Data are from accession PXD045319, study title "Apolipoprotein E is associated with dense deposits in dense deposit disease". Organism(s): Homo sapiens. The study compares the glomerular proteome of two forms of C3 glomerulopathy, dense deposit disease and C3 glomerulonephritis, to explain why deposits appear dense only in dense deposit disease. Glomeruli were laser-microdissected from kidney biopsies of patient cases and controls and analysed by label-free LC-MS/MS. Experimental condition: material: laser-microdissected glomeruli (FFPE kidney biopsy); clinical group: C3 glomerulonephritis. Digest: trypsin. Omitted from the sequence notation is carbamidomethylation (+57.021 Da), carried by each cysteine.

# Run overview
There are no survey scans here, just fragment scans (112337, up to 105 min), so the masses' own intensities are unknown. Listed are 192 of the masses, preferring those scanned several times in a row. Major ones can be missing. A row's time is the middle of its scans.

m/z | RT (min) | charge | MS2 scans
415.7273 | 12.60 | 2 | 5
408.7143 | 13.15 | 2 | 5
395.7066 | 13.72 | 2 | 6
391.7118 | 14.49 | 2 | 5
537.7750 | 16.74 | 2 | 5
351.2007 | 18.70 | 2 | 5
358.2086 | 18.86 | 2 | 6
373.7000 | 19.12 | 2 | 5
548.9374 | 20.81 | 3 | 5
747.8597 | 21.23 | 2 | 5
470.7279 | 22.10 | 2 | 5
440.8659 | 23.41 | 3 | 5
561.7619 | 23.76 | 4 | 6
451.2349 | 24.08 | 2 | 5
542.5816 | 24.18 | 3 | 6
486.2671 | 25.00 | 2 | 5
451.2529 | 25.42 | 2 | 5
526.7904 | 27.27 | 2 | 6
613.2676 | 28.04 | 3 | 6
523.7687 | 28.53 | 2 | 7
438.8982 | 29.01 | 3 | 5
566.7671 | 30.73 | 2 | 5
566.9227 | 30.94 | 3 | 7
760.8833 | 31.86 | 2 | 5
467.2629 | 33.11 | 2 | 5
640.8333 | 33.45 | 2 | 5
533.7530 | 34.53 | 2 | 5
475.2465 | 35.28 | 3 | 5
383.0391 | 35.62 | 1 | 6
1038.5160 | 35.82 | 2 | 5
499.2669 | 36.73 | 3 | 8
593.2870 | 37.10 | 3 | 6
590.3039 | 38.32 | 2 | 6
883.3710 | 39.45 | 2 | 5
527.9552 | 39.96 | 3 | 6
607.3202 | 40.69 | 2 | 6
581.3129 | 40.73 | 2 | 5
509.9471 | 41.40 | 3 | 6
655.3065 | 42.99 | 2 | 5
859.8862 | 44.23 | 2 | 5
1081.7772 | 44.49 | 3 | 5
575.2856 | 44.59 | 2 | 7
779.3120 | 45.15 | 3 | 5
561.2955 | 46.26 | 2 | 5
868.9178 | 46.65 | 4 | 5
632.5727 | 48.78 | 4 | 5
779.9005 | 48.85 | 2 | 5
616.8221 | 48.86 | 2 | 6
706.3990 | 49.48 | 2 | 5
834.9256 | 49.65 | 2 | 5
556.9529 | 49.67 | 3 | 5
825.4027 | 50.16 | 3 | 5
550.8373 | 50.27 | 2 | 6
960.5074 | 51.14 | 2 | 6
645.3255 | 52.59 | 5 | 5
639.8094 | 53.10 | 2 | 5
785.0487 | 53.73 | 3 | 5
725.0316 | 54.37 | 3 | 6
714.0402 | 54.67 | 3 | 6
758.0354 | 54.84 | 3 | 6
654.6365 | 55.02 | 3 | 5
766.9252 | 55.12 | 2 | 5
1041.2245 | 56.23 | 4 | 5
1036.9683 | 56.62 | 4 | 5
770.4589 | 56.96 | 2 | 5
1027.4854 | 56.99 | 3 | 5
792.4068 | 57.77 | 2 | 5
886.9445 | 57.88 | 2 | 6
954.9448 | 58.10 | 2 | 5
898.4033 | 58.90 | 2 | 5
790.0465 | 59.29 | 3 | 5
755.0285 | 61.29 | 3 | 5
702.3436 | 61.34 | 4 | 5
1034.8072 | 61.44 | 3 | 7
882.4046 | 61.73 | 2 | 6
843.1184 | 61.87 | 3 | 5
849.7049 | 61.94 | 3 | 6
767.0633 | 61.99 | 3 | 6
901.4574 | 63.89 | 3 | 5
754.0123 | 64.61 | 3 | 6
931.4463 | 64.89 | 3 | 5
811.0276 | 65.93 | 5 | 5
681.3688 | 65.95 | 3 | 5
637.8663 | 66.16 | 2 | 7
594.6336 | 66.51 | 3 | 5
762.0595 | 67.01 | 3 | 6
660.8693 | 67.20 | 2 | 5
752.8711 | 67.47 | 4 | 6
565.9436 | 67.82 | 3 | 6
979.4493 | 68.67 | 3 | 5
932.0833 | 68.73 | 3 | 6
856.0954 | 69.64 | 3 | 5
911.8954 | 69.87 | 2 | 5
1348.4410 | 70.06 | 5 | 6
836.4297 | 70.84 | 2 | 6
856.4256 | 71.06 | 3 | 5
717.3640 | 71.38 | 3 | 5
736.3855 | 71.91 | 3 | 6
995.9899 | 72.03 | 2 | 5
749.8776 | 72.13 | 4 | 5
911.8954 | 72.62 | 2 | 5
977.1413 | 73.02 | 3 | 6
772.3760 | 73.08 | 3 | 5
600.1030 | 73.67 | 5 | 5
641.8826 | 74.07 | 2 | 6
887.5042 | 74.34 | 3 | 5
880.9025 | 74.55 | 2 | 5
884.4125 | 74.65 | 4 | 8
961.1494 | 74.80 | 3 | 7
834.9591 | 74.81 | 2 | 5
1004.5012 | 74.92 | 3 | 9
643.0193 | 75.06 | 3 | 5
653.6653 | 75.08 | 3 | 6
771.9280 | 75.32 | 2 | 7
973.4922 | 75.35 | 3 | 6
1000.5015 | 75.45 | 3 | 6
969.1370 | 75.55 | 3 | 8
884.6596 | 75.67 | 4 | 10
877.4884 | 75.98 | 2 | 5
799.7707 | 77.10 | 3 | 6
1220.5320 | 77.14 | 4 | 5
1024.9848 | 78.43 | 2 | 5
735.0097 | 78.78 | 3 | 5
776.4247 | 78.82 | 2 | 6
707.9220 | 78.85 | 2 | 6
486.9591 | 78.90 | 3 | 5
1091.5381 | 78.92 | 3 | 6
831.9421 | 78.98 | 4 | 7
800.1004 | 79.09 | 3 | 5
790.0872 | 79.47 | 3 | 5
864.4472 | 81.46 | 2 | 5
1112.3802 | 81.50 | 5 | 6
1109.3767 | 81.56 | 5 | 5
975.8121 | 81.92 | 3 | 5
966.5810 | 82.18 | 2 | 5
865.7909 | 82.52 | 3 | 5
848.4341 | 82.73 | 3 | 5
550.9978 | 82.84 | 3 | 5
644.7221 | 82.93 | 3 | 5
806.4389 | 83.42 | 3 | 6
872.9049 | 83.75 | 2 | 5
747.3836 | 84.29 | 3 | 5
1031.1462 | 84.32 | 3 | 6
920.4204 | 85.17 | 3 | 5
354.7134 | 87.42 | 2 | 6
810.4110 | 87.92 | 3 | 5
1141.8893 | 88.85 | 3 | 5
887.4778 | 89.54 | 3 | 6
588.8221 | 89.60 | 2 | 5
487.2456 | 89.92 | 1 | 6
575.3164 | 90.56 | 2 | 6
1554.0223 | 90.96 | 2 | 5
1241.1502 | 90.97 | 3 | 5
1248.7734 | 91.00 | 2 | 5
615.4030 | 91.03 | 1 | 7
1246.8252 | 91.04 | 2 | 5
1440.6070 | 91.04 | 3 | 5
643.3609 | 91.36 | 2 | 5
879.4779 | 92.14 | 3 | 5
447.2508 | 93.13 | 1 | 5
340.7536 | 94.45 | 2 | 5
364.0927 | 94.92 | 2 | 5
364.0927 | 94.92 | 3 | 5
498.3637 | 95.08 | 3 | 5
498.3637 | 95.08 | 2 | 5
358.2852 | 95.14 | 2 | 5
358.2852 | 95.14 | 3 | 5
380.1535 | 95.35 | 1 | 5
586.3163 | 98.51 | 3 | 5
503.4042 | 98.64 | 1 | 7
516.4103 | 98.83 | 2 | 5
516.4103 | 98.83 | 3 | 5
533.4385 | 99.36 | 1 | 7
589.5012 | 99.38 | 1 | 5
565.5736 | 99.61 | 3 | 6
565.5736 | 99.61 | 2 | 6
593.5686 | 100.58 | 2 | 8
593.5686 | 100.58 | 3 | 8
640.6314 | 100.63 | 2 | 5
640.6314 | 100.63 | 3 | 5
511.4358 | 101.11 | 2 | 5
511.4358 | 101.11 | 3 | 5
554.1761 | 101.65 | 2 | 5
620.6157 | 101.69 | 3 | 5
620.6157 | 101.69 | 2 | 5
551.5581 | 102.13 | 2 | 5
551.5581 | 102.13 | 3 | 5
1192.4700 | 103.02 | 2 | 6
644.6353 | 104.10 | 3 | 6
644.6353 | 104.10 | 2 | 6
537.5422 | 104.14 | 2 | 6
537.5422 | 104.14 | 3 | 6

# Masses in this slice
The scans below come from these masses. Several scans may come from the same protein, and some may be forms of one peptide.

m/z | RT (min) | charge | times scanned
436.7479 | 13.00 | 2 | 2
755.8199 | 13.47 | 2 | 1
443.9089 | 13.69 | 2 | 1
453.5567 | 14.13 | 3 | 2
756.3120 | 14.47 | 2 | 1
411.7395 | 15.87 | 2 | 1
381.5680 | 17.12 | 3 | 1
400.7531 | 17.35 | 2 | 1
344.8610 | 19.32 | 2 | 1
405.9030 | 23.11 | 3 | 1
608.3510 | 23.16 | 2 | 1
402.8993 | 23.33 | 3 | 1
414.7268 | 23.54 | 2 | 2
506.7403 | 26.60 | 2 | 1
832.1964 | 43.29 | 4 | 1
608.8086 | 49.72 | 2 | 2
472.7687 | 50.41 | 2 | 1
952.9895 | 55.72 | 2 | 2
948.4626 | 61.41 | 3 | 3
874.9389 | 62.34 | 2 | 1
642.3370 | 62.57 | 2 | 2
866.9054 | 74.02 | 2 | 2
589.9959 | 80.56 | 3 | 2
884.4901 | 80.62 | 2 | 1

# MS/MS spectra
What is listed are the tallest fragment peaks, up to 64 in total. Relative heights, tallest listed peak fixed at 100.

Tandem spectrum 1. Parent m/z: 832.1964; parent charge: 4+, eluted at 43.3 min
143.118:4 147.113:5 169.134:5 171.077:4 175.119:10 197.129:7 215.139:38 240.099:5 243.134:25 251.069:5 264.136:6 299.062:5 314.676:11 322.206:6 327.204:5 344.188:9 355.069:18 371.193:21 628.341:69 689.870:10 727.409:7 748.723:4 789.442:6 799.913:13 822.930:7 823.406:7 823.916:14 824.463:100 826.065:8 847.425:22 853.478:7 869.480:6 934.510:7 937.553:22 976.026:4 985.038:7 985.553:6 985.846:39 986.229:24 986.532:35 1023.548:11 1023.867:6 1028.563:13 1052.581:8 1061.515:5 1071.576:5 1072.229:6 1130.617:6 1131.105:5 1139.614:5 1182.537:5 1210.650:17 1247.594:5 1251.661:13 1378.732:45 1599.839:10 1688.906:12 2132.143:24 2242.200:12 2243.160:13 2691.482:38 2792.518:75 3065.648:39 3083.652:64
Peak labels: 169.134 internal-PV-CO | 175.119 y1 | 197.129 internal-PV | 215.139 a2 | 243.134 b2 | 314.676 y6²⁺ | 327.204 internal-KPT | 371.193 b3 | 628.341 y6 | 689.870 y14²⁺ | 727.409 y7 | 824.463 y8 | 937.553 y9 | 1028.563 y30³⁺ | 1052.581 y10 | 1071.576 y31³⁺ | 1139.614 y11 | 1210.650 y12 | 1251.661 b24²⁺ | 1378.732 y14 | 2691.482 y27 | 2792.518 y28 | 3065.648 y30-H2O | 3083.652 y30
First choice: LEQYTSAIEGTK[+14.0157]SAKPTKPAASDLPVPAEGVR
Certainty: 10%
Competing matches: LEQYTSAIEGTKSAK[+14.0157]PTKPAASDLPVPAEGVR, 10%; LEQYTSAIEGTKSAKPTK[+14.0157]PAASDLPVPAEGVR, 10%
From: Caldesmon (CALD1, Q05682), if the peptide is right

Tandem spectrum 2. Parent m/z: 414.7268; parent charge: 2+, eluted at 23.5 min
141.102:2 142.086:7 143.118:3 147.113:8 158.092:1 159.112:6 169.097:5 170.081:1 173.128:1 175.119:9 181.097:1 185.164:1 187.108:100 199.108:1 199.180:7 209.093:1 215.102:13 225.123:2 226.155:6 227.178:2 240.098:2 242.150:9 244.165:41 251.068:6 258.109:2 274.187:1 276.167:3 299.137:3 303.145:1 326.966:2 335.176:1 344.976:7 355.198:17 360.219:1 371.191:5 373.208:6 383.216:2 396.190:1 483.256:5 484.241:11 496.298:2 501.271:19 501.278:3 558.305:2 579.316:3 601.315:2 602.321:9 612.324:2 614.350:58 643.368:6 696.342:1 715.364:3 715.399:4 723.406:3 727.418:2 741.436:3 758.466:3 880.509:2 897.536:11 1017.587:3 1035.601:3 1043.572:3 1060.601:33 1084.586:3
Peak labels: 147.113 y1 | 187.108 a2 | 215.102 b2 | 226.155 y2-H2O | 240.098 internal-QE-H2O | 242.150 internal-LQ | 244.165 y2 | 258.109 internal-QE | 355.198 y3-H2O | 371.191 internal-LQE | 373.208 y3 | 483.256 y4-H2O | 484.241 y4-NH3 | 501.271 y4 | 614.350 y5
First choice: DVLQEPK
Certainty: 99%
From: Neprilysin (MME, P08473)

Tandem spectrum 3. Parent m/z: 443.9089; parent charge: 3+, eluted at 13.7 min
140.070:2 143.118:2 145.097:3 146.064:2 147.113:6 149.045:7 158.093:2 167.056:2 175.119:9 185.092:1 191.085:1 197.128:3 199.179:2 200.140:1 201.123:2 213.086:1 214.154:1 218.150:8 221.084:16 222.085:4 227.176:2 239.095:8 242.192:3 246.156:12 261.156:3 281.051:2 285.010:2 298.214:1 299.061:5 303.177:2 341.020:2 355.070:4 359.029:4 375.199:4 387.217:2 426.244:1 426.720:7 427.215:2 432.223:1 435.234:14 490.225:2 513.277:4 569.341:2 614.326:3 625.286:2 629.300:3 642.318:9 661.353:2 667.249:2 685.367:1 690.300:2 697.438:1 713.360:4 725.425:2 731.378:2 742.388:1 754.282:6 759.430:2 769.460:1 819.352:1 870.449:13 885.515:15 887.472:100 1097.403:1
Peak labels: 158.093 y1-NH3 | 175.119 y1 | 303.177 y2 | 432.223 y3 | 690.300 y5 | 769.460 b6 | 819.352 y6
First choice: RK[+14.0157]VLEEEEQR
Certainty: 30%
Competing matches: R[+14.0157]KVLEEEEQR, 5%
From: Caldesmon (CALD1, Q05682), if the peptide is right

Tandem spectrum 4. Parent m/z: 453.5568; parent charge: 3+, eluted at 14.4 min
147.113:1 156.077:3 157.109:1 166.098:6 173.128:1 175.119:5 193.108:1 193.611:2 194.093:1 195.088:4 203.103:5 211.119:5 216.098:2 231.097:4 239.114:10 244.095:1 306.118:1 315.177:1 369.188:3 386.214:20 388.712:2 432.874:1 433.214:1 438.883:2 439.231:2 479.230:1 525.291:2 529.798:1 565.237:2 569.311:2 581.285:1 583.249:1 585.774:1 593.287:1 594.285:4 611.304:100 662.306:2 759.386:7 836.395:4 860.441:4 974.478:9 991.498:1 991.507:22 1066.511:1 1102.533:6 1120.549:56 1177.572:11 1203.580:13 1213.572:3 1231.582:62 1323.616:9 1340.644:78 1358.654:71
Peak labels: 157.109 y1-H2O | 175.119 y1 | 193.611 y4²⁺ | 203.103 internal-TE-CO | 211.119 a2 | 216.098 internal-NT | 231.097 internal-TE | 239.114 b2 | 244.095 internal-EN | 315.177 y6²⁺ | 369.188 y4-NH3 | 386.214 y4 | 388.712 y7²⁺ | 439.231 y8²⁺ | 525.291 y5-NH3 | 565.237 b5-H2O | 583.249 b5 | 611.304 y11²⁺ | 759.386 y7-NH3 | 860.441 y8-NH3 | 974.478 y9-NH3 | 991.507 y9 | 1102.533 y10-H2O | 1120.549 y10 | 1203.580 y11-H2O | 1358.654 p
First choice: HTENTFSRPGGR
Certainty: 99%
From: Caldesmon (CALD1, Q05682)

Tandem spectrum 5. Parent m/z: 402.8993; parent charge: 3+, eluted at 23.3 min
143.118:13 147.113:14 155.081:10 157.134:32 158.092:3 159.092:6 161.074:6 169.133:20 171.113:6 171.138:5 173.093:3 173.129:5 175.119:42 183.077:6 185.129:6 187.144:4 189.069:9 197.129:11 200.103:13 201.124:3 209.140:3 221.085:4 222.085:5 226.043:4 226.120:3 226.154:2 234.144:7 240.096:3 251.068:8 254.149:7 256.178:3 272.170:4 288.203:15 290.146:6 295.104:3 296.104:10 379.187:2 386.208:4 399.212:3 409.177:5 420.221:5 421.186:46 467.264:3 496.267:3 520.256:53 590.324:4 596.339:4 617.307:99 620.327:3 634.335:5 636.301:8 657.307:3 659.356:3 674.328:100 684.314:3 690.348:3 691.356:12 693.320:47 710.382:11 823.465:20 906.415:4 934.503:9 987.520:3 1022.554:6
Peak labels: 147.113 y1 | 157.134 a2 | 185.129 b2 | 467.264 y8-H2O²⁺ | 596.339 y5 | 710.382 y6 | 823.465 y7 | 934.503 y8-NH3 | 1022.554 y9
First choice: AIAQLNSK[+14.0157]YGK
Certainty: 30%
From: Neprilysin (MME, P08473), if the peptide is right

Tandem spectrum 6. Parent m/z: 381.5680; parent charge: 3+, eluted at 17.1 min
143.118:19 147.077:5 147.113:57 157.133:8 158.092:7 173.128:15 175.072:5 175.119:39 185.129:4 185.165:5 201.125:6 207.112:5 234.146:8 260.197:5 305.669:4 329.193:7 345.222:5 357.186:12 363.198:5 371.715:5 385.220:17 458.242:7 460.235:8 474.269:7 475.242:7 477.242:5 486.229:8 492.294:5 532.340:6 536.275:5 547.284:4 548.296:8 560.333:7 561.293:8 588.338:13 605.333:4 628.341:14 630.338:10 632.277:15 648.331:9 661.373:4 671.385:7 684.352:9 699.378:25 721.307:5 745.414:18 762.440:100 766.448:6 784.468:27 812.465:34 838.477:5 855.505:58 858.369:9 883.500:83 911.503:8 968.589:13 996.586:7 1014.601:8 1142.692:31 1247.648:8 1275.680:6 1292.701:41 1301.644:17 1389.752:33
Peak labels: 147.113 y1 | 260.197 y2 | 305.669 b5-H2O²⁺ | 329.193 a3 | 357.186 b3 | 486.229 b4 | 628.341 b5 | 671.385 a6 | 699.378 b6 | 784.468 a7 | 812.465 b7 | 855.505 a8 | 883.500 b8 | 968.589 a9 | 996.586 b9 | 1142.692 p
First choice: RAEEK[+14.0157]ALAIK
Certainty: 90%
From: Neprilysin (MME, P08473)

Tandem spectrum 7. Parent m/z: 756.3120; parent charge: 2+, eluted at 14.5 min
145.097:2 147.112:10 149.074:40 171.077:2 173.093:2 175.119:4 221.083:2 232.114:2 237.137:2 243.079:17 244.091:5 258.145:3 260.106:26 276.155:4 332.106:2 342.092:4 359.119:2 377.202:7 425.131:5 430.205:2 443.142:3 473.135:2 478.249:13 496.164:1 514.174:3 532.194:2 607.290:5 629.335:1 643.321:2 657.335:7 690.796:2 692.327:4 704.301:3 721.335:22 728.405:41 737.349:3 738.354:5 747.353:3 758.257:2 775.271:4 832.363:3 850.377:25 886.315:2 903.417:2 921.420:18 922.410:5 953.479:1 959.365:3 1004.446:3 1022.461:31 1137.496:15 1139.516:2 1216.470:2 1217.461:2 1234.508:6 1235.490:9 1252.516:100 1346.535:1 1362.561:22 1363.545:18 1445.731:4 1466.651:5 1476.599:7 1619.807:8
Peak labels: 145.097 internal-TA-CO | 147.112 y1 | 173.093 internal-TA | 232.114 a2 | 243.079 b2-NH3 | 244.091 internal-QN[+0.9840] | 258.145 y2-H2O | 260.106 b2 | 276.155 y2 | 332.106 internal-N[+0.9840]DT | 359.119 internal-QN[+0.9840]D | 377.202 y3 | 473.135 b4-NH3 | 478.249 y4 | 607.290 y5 | 690.796 y12²⁺ | 721.335 y6 | 832.363 y7-H2O | 850.377 y7 | 921.420 y8 | 1004.446 y9-H2O | 1022.461 y9 | 1137.496 y10 | 1234.508 y11-H2O | 1235.490 y11-NH3 | 1252.516 y11 | 1362.561 y12-H2O | 1363.545 y12-NH3
First choice: MQN[+0.9840]DTAENETTEK
Certainty: 99%
From: Caldesmon (CALD1, Q05682)

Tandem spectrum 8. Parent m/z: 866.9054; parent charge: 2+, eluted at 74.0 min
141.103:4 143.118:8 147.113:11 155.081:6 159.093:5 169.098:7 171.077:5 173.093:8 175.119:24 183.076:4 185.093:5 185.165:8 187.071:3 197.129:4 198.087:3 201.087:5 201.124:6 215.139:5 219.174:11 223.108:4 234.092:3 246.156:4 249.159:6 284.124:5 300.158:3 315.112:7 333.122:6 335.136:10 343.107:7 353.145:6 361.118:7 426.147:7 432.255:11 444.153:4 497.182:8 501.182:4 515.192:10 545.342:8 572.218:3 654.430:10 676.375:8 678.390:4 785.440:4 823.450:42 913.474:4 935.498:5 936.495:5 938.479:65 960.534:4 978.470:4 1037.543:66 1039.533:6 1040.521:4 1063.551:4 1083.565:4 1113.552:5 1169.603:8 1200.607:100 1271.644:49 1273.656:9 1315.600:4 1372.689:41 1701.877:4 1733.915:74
Peak labels: 173.093 a2 | 175.119 y1 | 183.076 b2-H2O | 201.087 b2 | 201.124 internal-IS | 246.156 y2 | 333.122 a3 | 343.107 b3-H2O | 361.118 b3 | 432.255 y4 | 444.153 b4-H2O | 515.192 b5-H2O | 545.342 y5 | 676.375 y6 | 823.450 y7 | 938.479 y8 | 1037.543 y9 | 1200.607 y10 | 1271.644 y11 | 1372.689 y12
First choice: EACTAYVDFMISVAR
Certainty: 99%
From: Neprilysin (MME, P08473)

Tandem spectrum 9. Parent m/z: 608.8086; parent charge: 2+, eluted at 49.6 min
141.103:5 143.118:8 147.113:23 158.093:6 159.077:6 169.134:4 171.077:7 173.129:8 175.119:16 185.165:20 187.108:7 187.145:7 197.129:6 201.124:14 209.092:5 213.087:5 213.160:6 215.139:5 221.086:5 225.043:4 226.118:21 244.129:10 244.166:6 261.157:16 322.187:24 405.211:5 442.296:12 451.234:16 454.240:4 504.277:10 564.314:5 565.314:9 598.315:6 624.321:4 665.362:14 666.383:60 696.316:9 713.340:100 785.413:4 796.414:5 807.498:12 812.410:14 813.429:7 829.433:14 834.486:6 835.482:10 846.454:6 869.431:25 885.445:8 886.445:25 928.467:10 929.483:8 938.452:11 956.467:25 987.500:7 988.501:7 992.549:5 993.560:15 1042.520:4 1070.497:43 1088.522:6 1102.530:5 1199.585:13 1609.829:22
Peak labels: 147.113 y1 | 244.129 y2-NH3 | 261.157 y2 | 405.211 y4 | 504.277 y5 | 598.315 b4 | 696.316 b5-NH3 | 713.340 b5 | 812.410 b6 | 869.431 b7 | 928.467 a8 | 938.452 b8-H2O | 956.467 b8 | 1070.497 b9
First choice: RFFFDVGSNK
Certainty: 99%
From: Transcriptional activator protein Pur-alpha (PURA, Q00577)
Likely interfering peptide: LVARPEPATGYTLEFR (3+), giving 175.119 y1 | 213.160 b2 | 322.187 y2 | 564.314 y4 | 665.362 y5 | 834.486 b8 | 885.445 y7 | 992.549 b10

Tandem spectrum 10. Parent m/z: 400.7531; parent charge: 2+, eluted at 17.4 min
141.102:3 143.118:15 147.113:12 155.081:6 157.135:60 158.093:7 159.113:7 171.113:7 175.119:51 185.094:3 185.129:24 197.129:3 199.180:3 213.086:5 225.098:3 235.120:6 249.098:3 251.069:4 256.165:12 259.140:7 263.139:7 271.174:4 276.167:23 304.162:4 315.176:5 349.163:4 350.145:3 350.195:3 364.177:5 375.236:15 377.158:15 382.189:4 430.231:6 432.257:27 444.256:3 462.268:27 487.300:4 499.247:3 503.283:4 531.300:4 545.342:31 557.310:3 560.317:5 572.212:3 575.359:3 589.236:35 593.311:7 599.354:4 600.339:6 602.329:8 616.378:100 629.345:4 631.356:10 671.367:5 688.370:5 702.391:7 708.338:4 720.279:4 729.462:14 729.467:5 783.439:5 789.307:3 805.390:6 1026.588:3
Peak labels: 157.135 a2 | 158.093 y1-NH3 | 175.119 y1 | 185.129 b2 | 256.165 b3 | 304.162 y2 | 432.257 y3 | 545.342 y4 | 599.354 y5-NH3 | 616.378 y5 | 729.462 y6
First choice: ALAIKER
Certainty: 99%
From: Neprilysin (MME, P08473)

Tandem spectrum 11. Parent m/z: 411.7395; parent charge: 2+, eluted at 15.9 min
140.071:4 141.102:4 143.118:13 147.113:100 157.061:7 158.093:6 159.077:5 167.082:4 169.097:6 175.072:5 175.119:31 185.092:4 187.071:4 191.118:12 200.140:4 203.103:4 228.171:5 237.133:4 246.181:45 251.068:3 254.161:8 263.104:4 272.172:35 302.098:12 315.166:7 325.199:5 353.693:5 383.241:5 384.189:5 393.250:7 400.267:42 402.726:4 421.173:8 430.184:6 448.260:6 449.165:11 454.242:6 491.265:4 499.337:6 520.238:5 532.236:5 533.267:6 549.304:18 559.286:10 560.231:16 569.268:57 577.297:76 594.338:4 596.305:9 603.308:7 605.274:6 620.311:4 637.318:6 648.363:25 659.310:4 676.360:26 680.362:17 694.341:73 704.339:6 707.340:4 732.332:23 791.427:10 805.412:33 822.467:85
Peak labels: 147.113 y1 | 200.140 b2 | 228.171 y2-H2O | 246.181 y2 | 448.260 b4 | 549.304 a5 | 559.286 b5-H2O | 577.297 b5 | 676.360 b6 | 680.362 y6 | 822.467 p
First choice: K[+14.0157]GFTEVK
Certainty: 90%
From: Caldesmon (CALD1, Q05682)

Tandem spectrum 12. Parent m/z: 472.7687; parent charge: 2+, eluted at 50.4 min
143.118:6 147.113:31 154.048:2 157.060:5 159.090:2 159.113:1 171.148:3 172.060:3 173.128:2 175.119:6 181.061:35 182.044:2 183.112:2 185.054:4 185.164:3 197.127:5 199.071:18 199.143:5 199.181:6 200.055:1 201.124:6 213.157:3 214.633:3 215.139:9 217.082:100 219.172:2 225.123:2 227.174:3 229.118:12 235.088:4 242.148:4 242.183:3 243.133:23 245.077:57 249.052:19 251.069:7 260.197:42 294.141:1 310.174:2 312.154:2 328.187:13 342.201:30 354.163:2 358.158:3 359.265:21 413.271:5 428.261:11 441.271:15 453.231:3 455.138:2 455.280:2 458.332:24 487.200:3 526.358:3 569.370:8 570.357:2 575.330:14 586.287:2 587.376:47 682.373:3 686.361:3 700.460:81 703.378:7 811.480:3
Peak labels: 147.113 y1 | 171.148 internal-VV-CO | 199.143 internal-VV | 201.124 internal-EV-CO | 215.139 internal-EL-CO | 217.082 a2 | 225.123 internal-EL-H2O | 229.118 internal-EV | 243.133 internal-EL | 245.077 b2 | 260.197 y2 | 310.174 internal-EVV-H2O | 328.187 internal-EVV | 342.201 internal-LEV | 358.158 b3 | 359.265 y3 | 441.271 internal-LEVV | 458.332 y4 | 487.200 b4 | 569.370 y5-H2O | 587.376 y5 | 700.460 y6
First choice: DELEVVLK
Certainty: 99%
From: Neprilysin (MME, P08473)

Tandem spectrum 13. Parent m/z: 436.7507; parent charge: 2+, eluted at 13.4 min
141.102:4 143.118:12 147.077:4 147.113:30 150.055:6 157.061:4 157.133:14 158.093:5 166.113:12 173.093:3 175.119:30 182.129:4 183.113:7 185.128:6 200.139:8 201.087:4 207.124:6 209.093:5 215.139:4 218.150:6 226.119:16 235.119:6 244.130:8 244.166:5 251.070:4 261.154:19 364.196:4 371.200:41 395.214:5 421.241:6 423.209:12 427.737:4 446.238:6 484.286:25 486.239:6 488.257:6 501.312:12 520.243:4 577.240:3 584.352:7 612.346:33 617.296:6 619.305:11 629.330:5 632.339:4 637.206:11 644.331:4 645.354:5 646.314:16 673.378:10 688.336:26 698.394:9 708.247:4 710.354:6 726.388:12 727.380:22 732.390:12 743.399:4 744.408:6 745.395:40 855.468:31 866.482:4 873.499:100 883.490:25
Peak labels: 147.113 y1 | 244.130 y2-NH3 | 261.154 y2 | 371.200 b3 | 484.286 b4 | 584.352 a5 | 612.346 b5 | 698.394 a6 | 726.388 b6
First choice: RVDIQNK
Certainty: 90%
From: Transcriptional activator protein Pur-alpha (PURA, Q00577)

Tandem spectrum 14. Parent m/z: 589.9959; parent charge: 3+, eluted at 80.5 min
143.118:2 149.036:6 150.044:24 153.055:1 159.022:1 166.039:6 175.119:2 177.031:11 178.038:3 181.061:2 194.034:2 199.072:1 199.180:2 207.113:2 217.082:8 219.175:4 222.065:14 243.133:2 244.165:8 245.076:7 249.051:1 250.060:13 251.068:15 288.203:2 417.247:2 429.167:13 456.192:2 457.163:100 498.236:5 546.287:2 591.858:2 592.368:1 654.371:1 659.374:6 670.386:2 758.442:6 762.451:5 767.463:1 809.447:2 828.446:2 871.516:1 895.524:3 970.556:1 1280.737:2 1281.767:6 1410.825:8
Relative to scan 12, this peptide measures about 823.44 Da heavier. Recurring here: scan 12's b2. Moved by the same mass: that scan's y1 to 970.556 (y8 here), y4 to 1281.767 (y11 here), y5 to 1410.825 (y12 here).
Peak labels: 217.082 a2 | 244.165 y2 | 245.076 b2 | 591.858 y10²⁺ | 762.451 y13²⁺ | 828.446 y7 | 970.556 y8 | 1281.767 y11 | 1410.825 y12
First choice: DELEVVLK[+14.0157]DVLQEPK
Certainty: 90%
From: Neprilysin (MME, P08473)

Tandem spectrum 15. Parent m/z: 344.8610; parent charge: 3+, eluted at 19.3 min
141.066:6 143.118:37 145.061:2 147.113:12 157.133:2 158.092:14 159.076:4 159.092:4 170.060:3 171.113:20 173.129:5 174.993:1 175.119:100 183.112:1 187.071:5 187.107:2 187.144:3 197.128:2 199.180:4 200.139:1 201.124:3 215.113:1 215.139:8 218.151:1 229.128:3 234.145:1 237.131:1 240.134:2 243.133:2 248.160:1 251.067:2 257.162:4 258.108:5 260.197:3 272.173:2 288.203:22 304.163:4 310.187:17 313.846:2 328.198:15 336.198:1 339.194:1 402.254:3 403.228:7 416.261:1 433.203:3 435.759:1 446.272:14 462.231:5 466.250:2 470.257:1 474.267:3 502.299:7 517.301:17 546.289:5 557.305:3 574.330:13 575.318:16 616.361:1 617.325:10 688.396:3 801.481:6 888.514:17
Peak labels: 145.061 b2 | 158.092 y1-NH3 | 175.119 y1 | 304.163 y2 | 433.203 y3 | 435.759 y7-H2O²⁺ | 470.257 b5-NH3 | 546.289 y4 | 688.396 y5 | 801.481 y6 | 888.514 y7
First choice: GSSLK[+14.0157]IEER
Certainty: 90%
From: Caldesmon (CALD1, Q05682)

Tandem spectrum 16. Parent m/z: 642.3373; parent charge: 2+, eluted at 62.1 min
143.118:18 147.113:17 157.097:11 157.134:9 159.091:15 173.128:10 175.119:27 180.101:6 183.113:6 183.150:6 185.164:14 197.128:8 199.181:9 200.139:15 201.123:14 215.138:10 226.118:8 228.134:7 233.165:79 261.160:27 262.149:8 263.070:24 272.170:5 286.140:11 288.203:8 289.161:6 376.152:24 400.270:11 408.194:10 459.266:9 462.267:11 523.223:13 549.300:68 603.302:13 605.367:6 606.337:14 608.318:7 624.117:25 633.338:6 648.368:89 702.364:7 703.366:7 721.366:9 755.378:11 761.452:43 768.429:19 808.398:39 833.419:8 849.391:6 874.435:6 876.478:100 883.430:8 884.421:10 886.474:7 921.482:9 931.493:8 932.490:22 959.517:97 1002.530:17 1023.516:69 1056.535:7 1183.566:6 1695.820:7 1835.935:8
Peak labels: 173.128 internal-SL-CO | 175.119 y1 | 183.113 internal-SL-H2O | 201.123 internal-SL | 233.165 a2 | 261.160 b2 | 262.149 y2 | 263.070 internal-M[+15.9949]D | 376.152 internal-IM[+15.9949]D | 408.194 b3 | 462.267 y4 | 523.223 b4 | 549.300 y5 | 633.338 p-H2O²⁺ | 648.368 y6 | 761.452 y7 | 876.478 y8 | 959.517 y9-CH4SO | 1023.516 y9
First choice: FIM[+15.9949]DLVSSLSR
Certainty: 99%
From: Neprilysin (MME, P08473)

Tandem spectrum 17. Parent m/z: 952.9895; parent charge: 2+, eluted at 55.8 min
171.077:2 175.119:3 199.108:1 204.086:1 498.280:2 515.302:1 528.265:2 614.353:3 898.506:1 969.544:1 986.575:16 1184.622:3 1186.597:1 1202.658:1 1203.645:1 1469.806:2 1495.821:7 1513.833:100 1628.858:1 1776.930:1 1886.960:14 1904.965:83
Peak labels: 175.119 y1 | 199.108 internal-PT | 498.280 y4-NH3 | 515.302 y4 | 528.265 internal-PTITD | 898.506 y8-NH3 | 969.544 y9-NH3 | 986.575 y9 | 1202.658 y11 | 1495.821 y14-H2O | 1513.833 y14 | 1628.858 y15 | 1904.965 p
First choice: EFDPTITDASLSLPSRR
Certainty: 90%
From: Caldesmon (CALD1, Q05682)

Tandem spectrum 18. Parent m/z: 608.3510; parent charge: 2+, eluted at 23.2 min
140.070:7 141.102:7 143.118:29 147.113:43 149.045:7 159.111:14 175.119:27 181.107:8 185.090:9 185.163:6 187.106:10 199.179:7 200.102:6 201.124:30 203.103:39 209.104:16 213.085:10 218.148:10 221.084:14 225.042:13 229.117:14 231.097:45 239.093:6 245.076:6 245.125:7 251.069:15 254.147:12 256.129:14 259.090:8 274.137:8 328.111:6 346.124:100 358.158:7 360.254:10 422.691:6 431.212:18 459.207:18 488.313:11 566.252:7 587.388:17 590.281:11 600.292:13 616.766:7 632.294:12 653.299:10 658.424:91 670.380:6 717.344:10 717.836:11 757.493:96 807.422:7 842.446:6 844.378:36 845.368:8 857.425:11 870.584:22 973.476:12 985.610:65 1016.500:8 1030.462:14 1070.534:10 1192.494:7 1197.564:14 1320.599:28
Peak labels: 147.113 y1 | 201.124 y2-NH3 | 203.103 a2 | 213.085 b2-H2O | 218.148 y2 | 229.117 internal-DI | 231.097 b2 | 245.076 internal-ED | 328.111 b3-H2O | 346.124 b3 | 358.158 internal-EDI | 360.254 y3 | 431.212 a4 | 459.207 b4 | 488.313 y4 | 587.388 y5 | 658.424 y6 | 757.493 y7 | 870.584 y8 | 985.610 y9
First choice: TEDIVAVQK[+14.0157]AK
Certainty: 90%
From: Neprilysin (MME, P08473)

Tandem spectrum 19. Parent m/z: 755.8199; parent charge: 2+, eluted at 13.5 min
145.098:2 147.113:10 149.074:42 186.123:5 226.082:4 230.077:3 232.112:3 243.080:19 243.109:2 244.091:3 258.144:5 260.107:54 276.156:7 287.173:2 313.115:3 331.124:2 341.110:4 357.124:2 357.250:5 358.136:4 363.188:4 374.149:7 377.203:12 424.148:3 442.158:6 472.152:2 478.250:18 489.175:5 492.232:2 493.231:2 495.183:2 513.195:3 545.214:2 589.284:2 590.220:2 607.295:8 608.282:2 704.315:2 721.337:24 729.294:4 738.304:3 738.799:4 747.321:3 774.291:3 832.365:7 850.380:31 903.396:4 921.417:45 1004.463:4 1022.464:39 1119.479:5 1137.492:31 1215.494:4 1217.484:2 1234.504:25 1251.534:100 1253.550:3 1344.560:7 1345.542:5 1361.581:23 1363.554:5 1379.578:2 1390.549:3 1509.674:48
Compared with scan 7, the neutral mass is about 0.98 Da lighter. Recurring here: scan 7's y3, y4, y5, y6, y7, y8, y9 and y10. Moved by the same mass: that scan's y11 to 1251.534.
Peak labels: 147.113 y1 | 226.082 internal-EN-H2O | 230.077 internal-ND | 232.112 a2 | 243.080 b2-NH3 | 243.109 internal-QN | 244.091 internal-EN | 258.144 y2-H2O | 260.107 b2 | 276.156 y2 | 313.115 internal-NDT-H2O | 331.124 internal-NDT | 357.124 b3-NH3 | 358.136 internal-QND | 374.149 b3 | 377.203 y3 | 472.152 b4-NH3 | 478.250 y4 | 489.175 b4 | 589.284 y5-H2O | 590.220 b5 | 607.295 y5 | 704.315 y6-NH3 | 721.337 y6 | 832.365 y7-H2O | 850.380 y7 | 921.417 y8 | 1004.463 y9-H2O | 1022.464 y9 | 1119.479 y10-H2O | 1137.492 y10 | 1217.484 b11-H2O | 1234.504 y11-NH3 | 1251.534 y11 | 1361.581 y12-H2O
First choice: MQNDTAENETTEK
Certainty: 99%
From: Caldesmon (CALD1, Q05682)

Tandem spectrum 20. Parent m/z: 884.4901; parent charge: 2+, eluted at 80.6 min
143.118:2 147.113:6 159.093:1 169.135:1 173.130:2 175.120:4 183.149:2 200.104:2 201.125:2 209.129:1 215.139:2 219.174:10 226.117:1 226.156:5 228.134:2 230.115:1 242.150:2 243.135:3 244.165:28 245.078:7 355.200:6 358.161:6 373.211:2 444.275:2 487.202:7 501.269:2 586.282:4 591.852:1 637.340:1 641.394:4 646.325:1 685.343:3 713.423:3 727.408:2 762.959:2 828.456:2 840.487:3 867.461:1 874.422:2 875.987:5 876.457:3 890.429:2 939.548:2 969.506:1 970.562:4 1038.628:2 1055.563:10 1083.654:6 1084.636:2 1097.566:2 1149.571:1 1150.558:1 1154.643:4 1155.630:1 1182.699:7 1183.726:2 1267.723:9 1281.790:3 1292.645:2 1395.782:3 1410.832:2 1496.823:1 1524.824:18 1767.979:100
The same neutral mass as scan 14, at another charge and at about the same time. Recurring here: that scan's b2, y2, y7, y8, y10²⁺, y11 and y12.
Peak labels: 147.113 y1 | 215.139 internal-EL-CO | 226.156 y2-H2O | 242.150 internal-LQ | 243.135 internal-EL | 244.165 y2 | 245.078 b2 | 355.200 y3-H2O | 358.161 b3 | 373.211 y3 | 487.202 b4 | 501.269 y4 | 586.282 b5 | 591.852 y10²⁺ | 641.394 y11²⁺ | 685.343 b6 | 713.423 y6 | 828.456 y7 | 875.987 p-NH3²⁺ | 970.562 y8 | 1055.563 b9 | 1083.654 y9 | 1154.643 b10 | 1182.699 y10 | 1267.723 b11 | 1281.790 y11 | 1395.782 b12 | 1410.832 y12 | 1496.823 a13 | 1524.824 b13 | 1767.979 p
First choice: DELEVVLK[+14.0157]DVLQEPK
Certainty: 90%
From: Neprilysin (MME, P08473)

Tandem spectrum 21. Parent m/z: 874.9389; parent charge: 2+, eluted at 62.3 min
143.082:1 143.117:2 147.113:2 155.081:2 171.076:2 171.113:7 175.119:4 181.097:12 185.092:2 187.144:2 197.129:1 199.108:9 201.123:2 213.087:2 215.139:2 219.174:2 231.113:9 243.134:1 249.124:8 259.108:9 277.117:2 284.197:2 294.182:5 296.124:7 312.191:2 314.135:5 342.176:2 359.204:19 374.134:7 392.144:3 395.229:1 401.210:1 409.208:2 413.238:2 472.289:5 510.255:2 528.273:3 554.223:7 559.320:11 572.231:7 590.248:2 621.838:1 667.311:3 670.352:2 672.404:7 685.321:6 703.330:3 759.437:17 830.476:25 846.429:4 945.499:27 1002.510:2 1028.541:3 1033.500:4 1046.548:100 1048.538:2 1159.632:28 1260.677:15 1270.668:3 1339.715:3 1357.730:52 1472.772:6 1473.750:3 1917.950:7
Against scan 17, the neutral mass is about 156.10 Da lighter. Shared peaks include that scan's y1. Shifted by that mass: that scan's y4 to 359.204 (y3 here), y9 to 830.476 (y8 here), y11 to 1046.548 (y10 here), y14 to 1357.730 (y13 here), y15 to 1472.772 (y14 here).
Peak labels: 171.113 internal-PT-CO | 175.119 y1 | 181.097 internal-PT-H2O | 185.092 internal-PS | 187.144 internal-TI-CO | 197.129 internal-TI-H2O | 199.108 internal-PT | 201.123 internal-SL | 213.087 internal-DP | 215.139 internal-TI | 249.124 a2 | 259.108 b2-H2O | 277.117 b2 | 294.182 internal-PTI-H2O | 296.124 internal-DPT-H2O | 312.191 internal-PTI | 314.135 internal-DPT | 342.176 y3-NH3 | 359.204 y3 | 374.134 b3-H2O | 392.144 b3 | 413.238 internal-PTIT | 472.289 y4 | 559.320 y5 | 572.231 b5-H2O | 590.248 b5 | 621.838 y12-H2O²⁺ | 672.404 y6 | 685.321 b6-H2O | 703.330 b6 | 759.437 y7 | 830.476 y8 | 945.499 y9 | 1028.541 y10-H2O | 1046.548 y10 | 1159.632 y11 | 1260.677 y12 | 1339.715 y13-H2O | 1357.730 y13 | 1472.772 y14
First choice: EFDPTITDASLSLPSR
Certainty: 99%
From: Caldesmon (CALD1, Q05682)

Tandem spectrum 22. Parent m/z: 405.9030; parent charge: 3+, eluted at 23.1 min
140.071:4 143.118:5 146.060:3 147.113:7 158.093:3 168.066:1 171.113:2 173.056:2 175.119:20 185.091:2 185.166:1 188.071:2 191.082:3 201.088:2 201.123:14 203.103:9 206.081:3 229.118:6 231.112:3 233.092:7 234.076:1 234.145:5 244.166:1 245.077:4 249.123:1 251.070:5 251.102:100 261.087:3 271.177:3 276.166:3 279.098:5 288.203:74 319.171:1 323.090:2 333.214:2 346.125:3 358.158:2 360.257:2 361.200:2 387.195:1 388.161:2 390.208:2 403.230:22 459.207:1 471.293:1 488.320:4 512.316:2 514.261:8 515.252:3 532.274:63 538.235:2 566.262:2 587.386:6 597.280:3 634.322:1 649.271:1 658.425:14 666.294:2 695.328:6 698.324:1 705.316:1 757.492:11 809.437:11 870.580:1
Peak labels: 147.113 y1 | 201.123 y2-NH3 | 203.103 a2 | 346.125 b3 | 360.257 y3 | 459.207 b4 | 471.293 y4-NH3 | 488.320 y4 | 587.386 y5 | 658.425 y6 | 757.492 y7 | 870.580 y8
First choice: TEDIVAVQK[+14.0157]AK
Certainty: 40%
From: Neprilysin (MME, P08473), if the peptide is right

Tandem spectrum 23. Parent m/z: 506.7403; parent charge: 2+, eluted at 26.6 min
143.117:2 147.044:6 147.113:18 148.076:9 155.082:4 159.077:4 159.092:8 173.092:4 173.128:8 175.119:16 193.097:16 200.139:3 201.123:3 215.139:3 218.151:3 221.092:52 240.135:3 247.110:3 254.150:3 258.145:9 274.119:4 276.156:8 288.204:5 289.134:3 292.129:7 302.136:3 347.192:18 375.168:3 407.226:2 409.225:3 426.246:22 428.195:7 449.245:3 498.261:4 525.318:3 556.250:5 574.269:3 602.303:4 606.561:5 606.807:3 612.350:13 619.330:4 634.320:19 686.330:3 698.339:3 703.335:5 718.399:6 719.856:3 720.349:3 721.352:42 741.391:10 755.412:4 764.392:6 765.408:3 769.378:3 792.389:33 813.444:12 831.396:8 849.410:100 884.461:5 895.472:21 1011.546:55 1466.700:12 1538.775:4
Peak labels: 147.113 y1 | 155.082 internal-TA-H2O | 159.077 internal-AS | 159.092 Imm-W | 173.092 internal-TA | 193.097 a2 | 221.092 b2 | 258.145 y2-H2O | 274.119 b3-H2O | 276.156 y2 | 292.129 b3 | 302.136 internal-TAE | 347.192 y3 | 375.168 internal-SWT | 634.320 y5 | 703.335 y6-H2O | 721.352 y6 | 792.389 y7 | 831.396 y8-H2O | 849.410 y8
First choice: YGASWTAEK
Certainty: 99%
From: Neprilysin (MME, P08473)

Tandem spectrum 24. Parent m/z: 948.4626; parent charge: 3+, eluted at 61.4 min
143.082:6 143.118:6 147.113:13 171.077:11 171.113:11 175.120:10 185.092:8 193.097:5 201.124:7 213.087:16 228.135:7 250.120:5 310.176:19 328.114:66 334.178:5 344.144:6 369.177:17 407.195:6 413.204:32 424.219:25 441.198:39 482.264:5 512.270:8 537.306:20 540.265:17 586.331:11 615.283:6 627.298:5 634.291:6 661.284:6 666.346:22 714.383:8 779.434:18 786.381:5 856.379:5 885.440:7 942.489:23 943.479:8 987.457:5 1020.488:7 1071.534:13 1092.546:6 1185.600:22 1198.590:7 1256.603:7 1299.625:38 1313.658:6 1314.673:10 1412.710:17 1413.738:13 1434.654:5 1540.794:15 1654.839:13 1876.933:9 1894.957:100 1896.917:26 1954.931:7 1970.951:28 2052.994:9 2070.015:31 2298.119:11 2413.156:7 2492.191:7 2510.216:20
Peak labels: 143.118 a2 | 147.113 y1 | 171.113 b2 | 185.092 internal-PD-CO | 213.087 internal-PD | 228.135 internal-LN | 310.176 y2 | 328.114 internal-PDD | 334.178 b3 | 344.144 internal-DDI | 407.195 y3-NH3 | 424.219 y3 | 441.198 internal-PDDI | 537.306 y4 | 540.265 internal-PDDIV | 627.298 internal-PDDIVS | 661.284 b6 | 666.346 y5 | 779.434 y6 | 885.440 y14²⁺ | 942.489 y7 | 1071.534 y8 | 1299.625 y10 | 1412.710 y11 | 1540.794 y12 | 1654.839 y13 | 1970.951 y16 | 2052.994 y17-NH3 | 2070.015 y17 | 2298.119 y19 | 2413.156 y20 | 2492.191 y21-H2O | 2510.216 y21
First choice: IGYPDDIVSNDNKLNNEYLELNYK
Certainty: 99%
From: Neprilysin (MME, P08473)

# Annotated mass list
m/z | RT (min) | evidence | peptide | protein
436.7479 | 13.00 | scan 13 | RVDIQNK | PURA
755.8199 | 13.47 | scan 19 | MQNDTAENETTEK | CALD1
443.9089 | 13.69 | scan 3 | RK[+14.0157]VLEEEEQR (only a guess) | CALD1, if the peptide is right
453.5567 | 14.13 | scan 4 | HTENTFSRPGGR | CALD1
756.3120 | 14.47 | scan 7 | MQN[+0.9840]DTAENETTEK | CALD1
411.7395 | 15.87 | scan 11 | K[+14.0157]GFTEVK | CALD1
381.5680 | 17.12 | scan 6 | RAEEK[+14.0157]ALAIK | MME
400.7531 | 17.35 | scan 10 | ALAIKER | MME
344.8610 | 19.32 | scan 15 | GSSLK[+14.0157]IEER | CALD1
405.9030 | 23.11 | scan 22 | TEDIVAVQK[+14.0157]AK (only a guess) | MME, if the peptide is right
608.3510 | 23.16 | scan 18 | TEDIVAVQK[+14.0157]AK | MME
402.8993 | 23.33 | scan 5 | AIAQLNSK[+14.0157]YGK (only a guess) | MME, if the peptide is right
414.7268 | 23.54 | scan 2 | DVLQEPK | MME
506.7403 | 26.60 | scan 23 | YGASWTAEK | MME
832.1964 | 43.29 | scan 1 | LEQYTSAIEGTK[+14.0157]SAKPTKPAASDLPVPAEGVR (only a guess) | CALD1, if the peptide is right
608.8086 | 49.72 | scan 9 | RFFFDVGSNK | PURA
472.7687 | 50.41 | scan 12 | DELEVVLK | MME
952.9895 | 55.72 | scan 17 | EFDPTITDASLSLPSRR | CALD1
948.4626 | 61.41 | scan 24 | IGYPDDIVSNDNKLNNEYLELNYK | MME
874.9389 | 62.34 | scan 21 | EFDPTITDASLSLPSR | CALD1
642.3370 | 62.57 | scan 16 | FIM[+15.9949]DLVSSLSR | MME
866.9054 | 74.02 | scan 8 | EACTAYVDFMISVAR | MME
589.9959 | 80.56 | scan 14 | DELEVVLK[+14.0157]DVLQEPK | MME
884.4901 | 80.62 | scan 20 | DELEVVLK[+14.0157]DVLQEPK | MME

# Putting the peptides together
- Scans 2, 6, 8, 10, 12, 14, 16, 18, 20, 23 and 24: 10 peptides of Neprilysin (MME, P08473). These scans cover residues 112-137, 178-186, 240-254, 375-385 and 468-503 of its 750 residues. Scans 5 and 22 may belong here too.
- Scans 4, 7, 11, 15, 17, 19 and 21: 6 peptides of Caldesmon (CALD1, Q05682). These scans cover residues 120-149, 486-492, 505-516 and 641-649 of its 793 residues. Scans 1 and 3 may belong here too.
- Scans 9 and 13: 2 peptides of Transcriptional activator protein Pur-alpha (PURA, Q00577). These scans cover residues 65-71 and 230-239 of its 322 residues.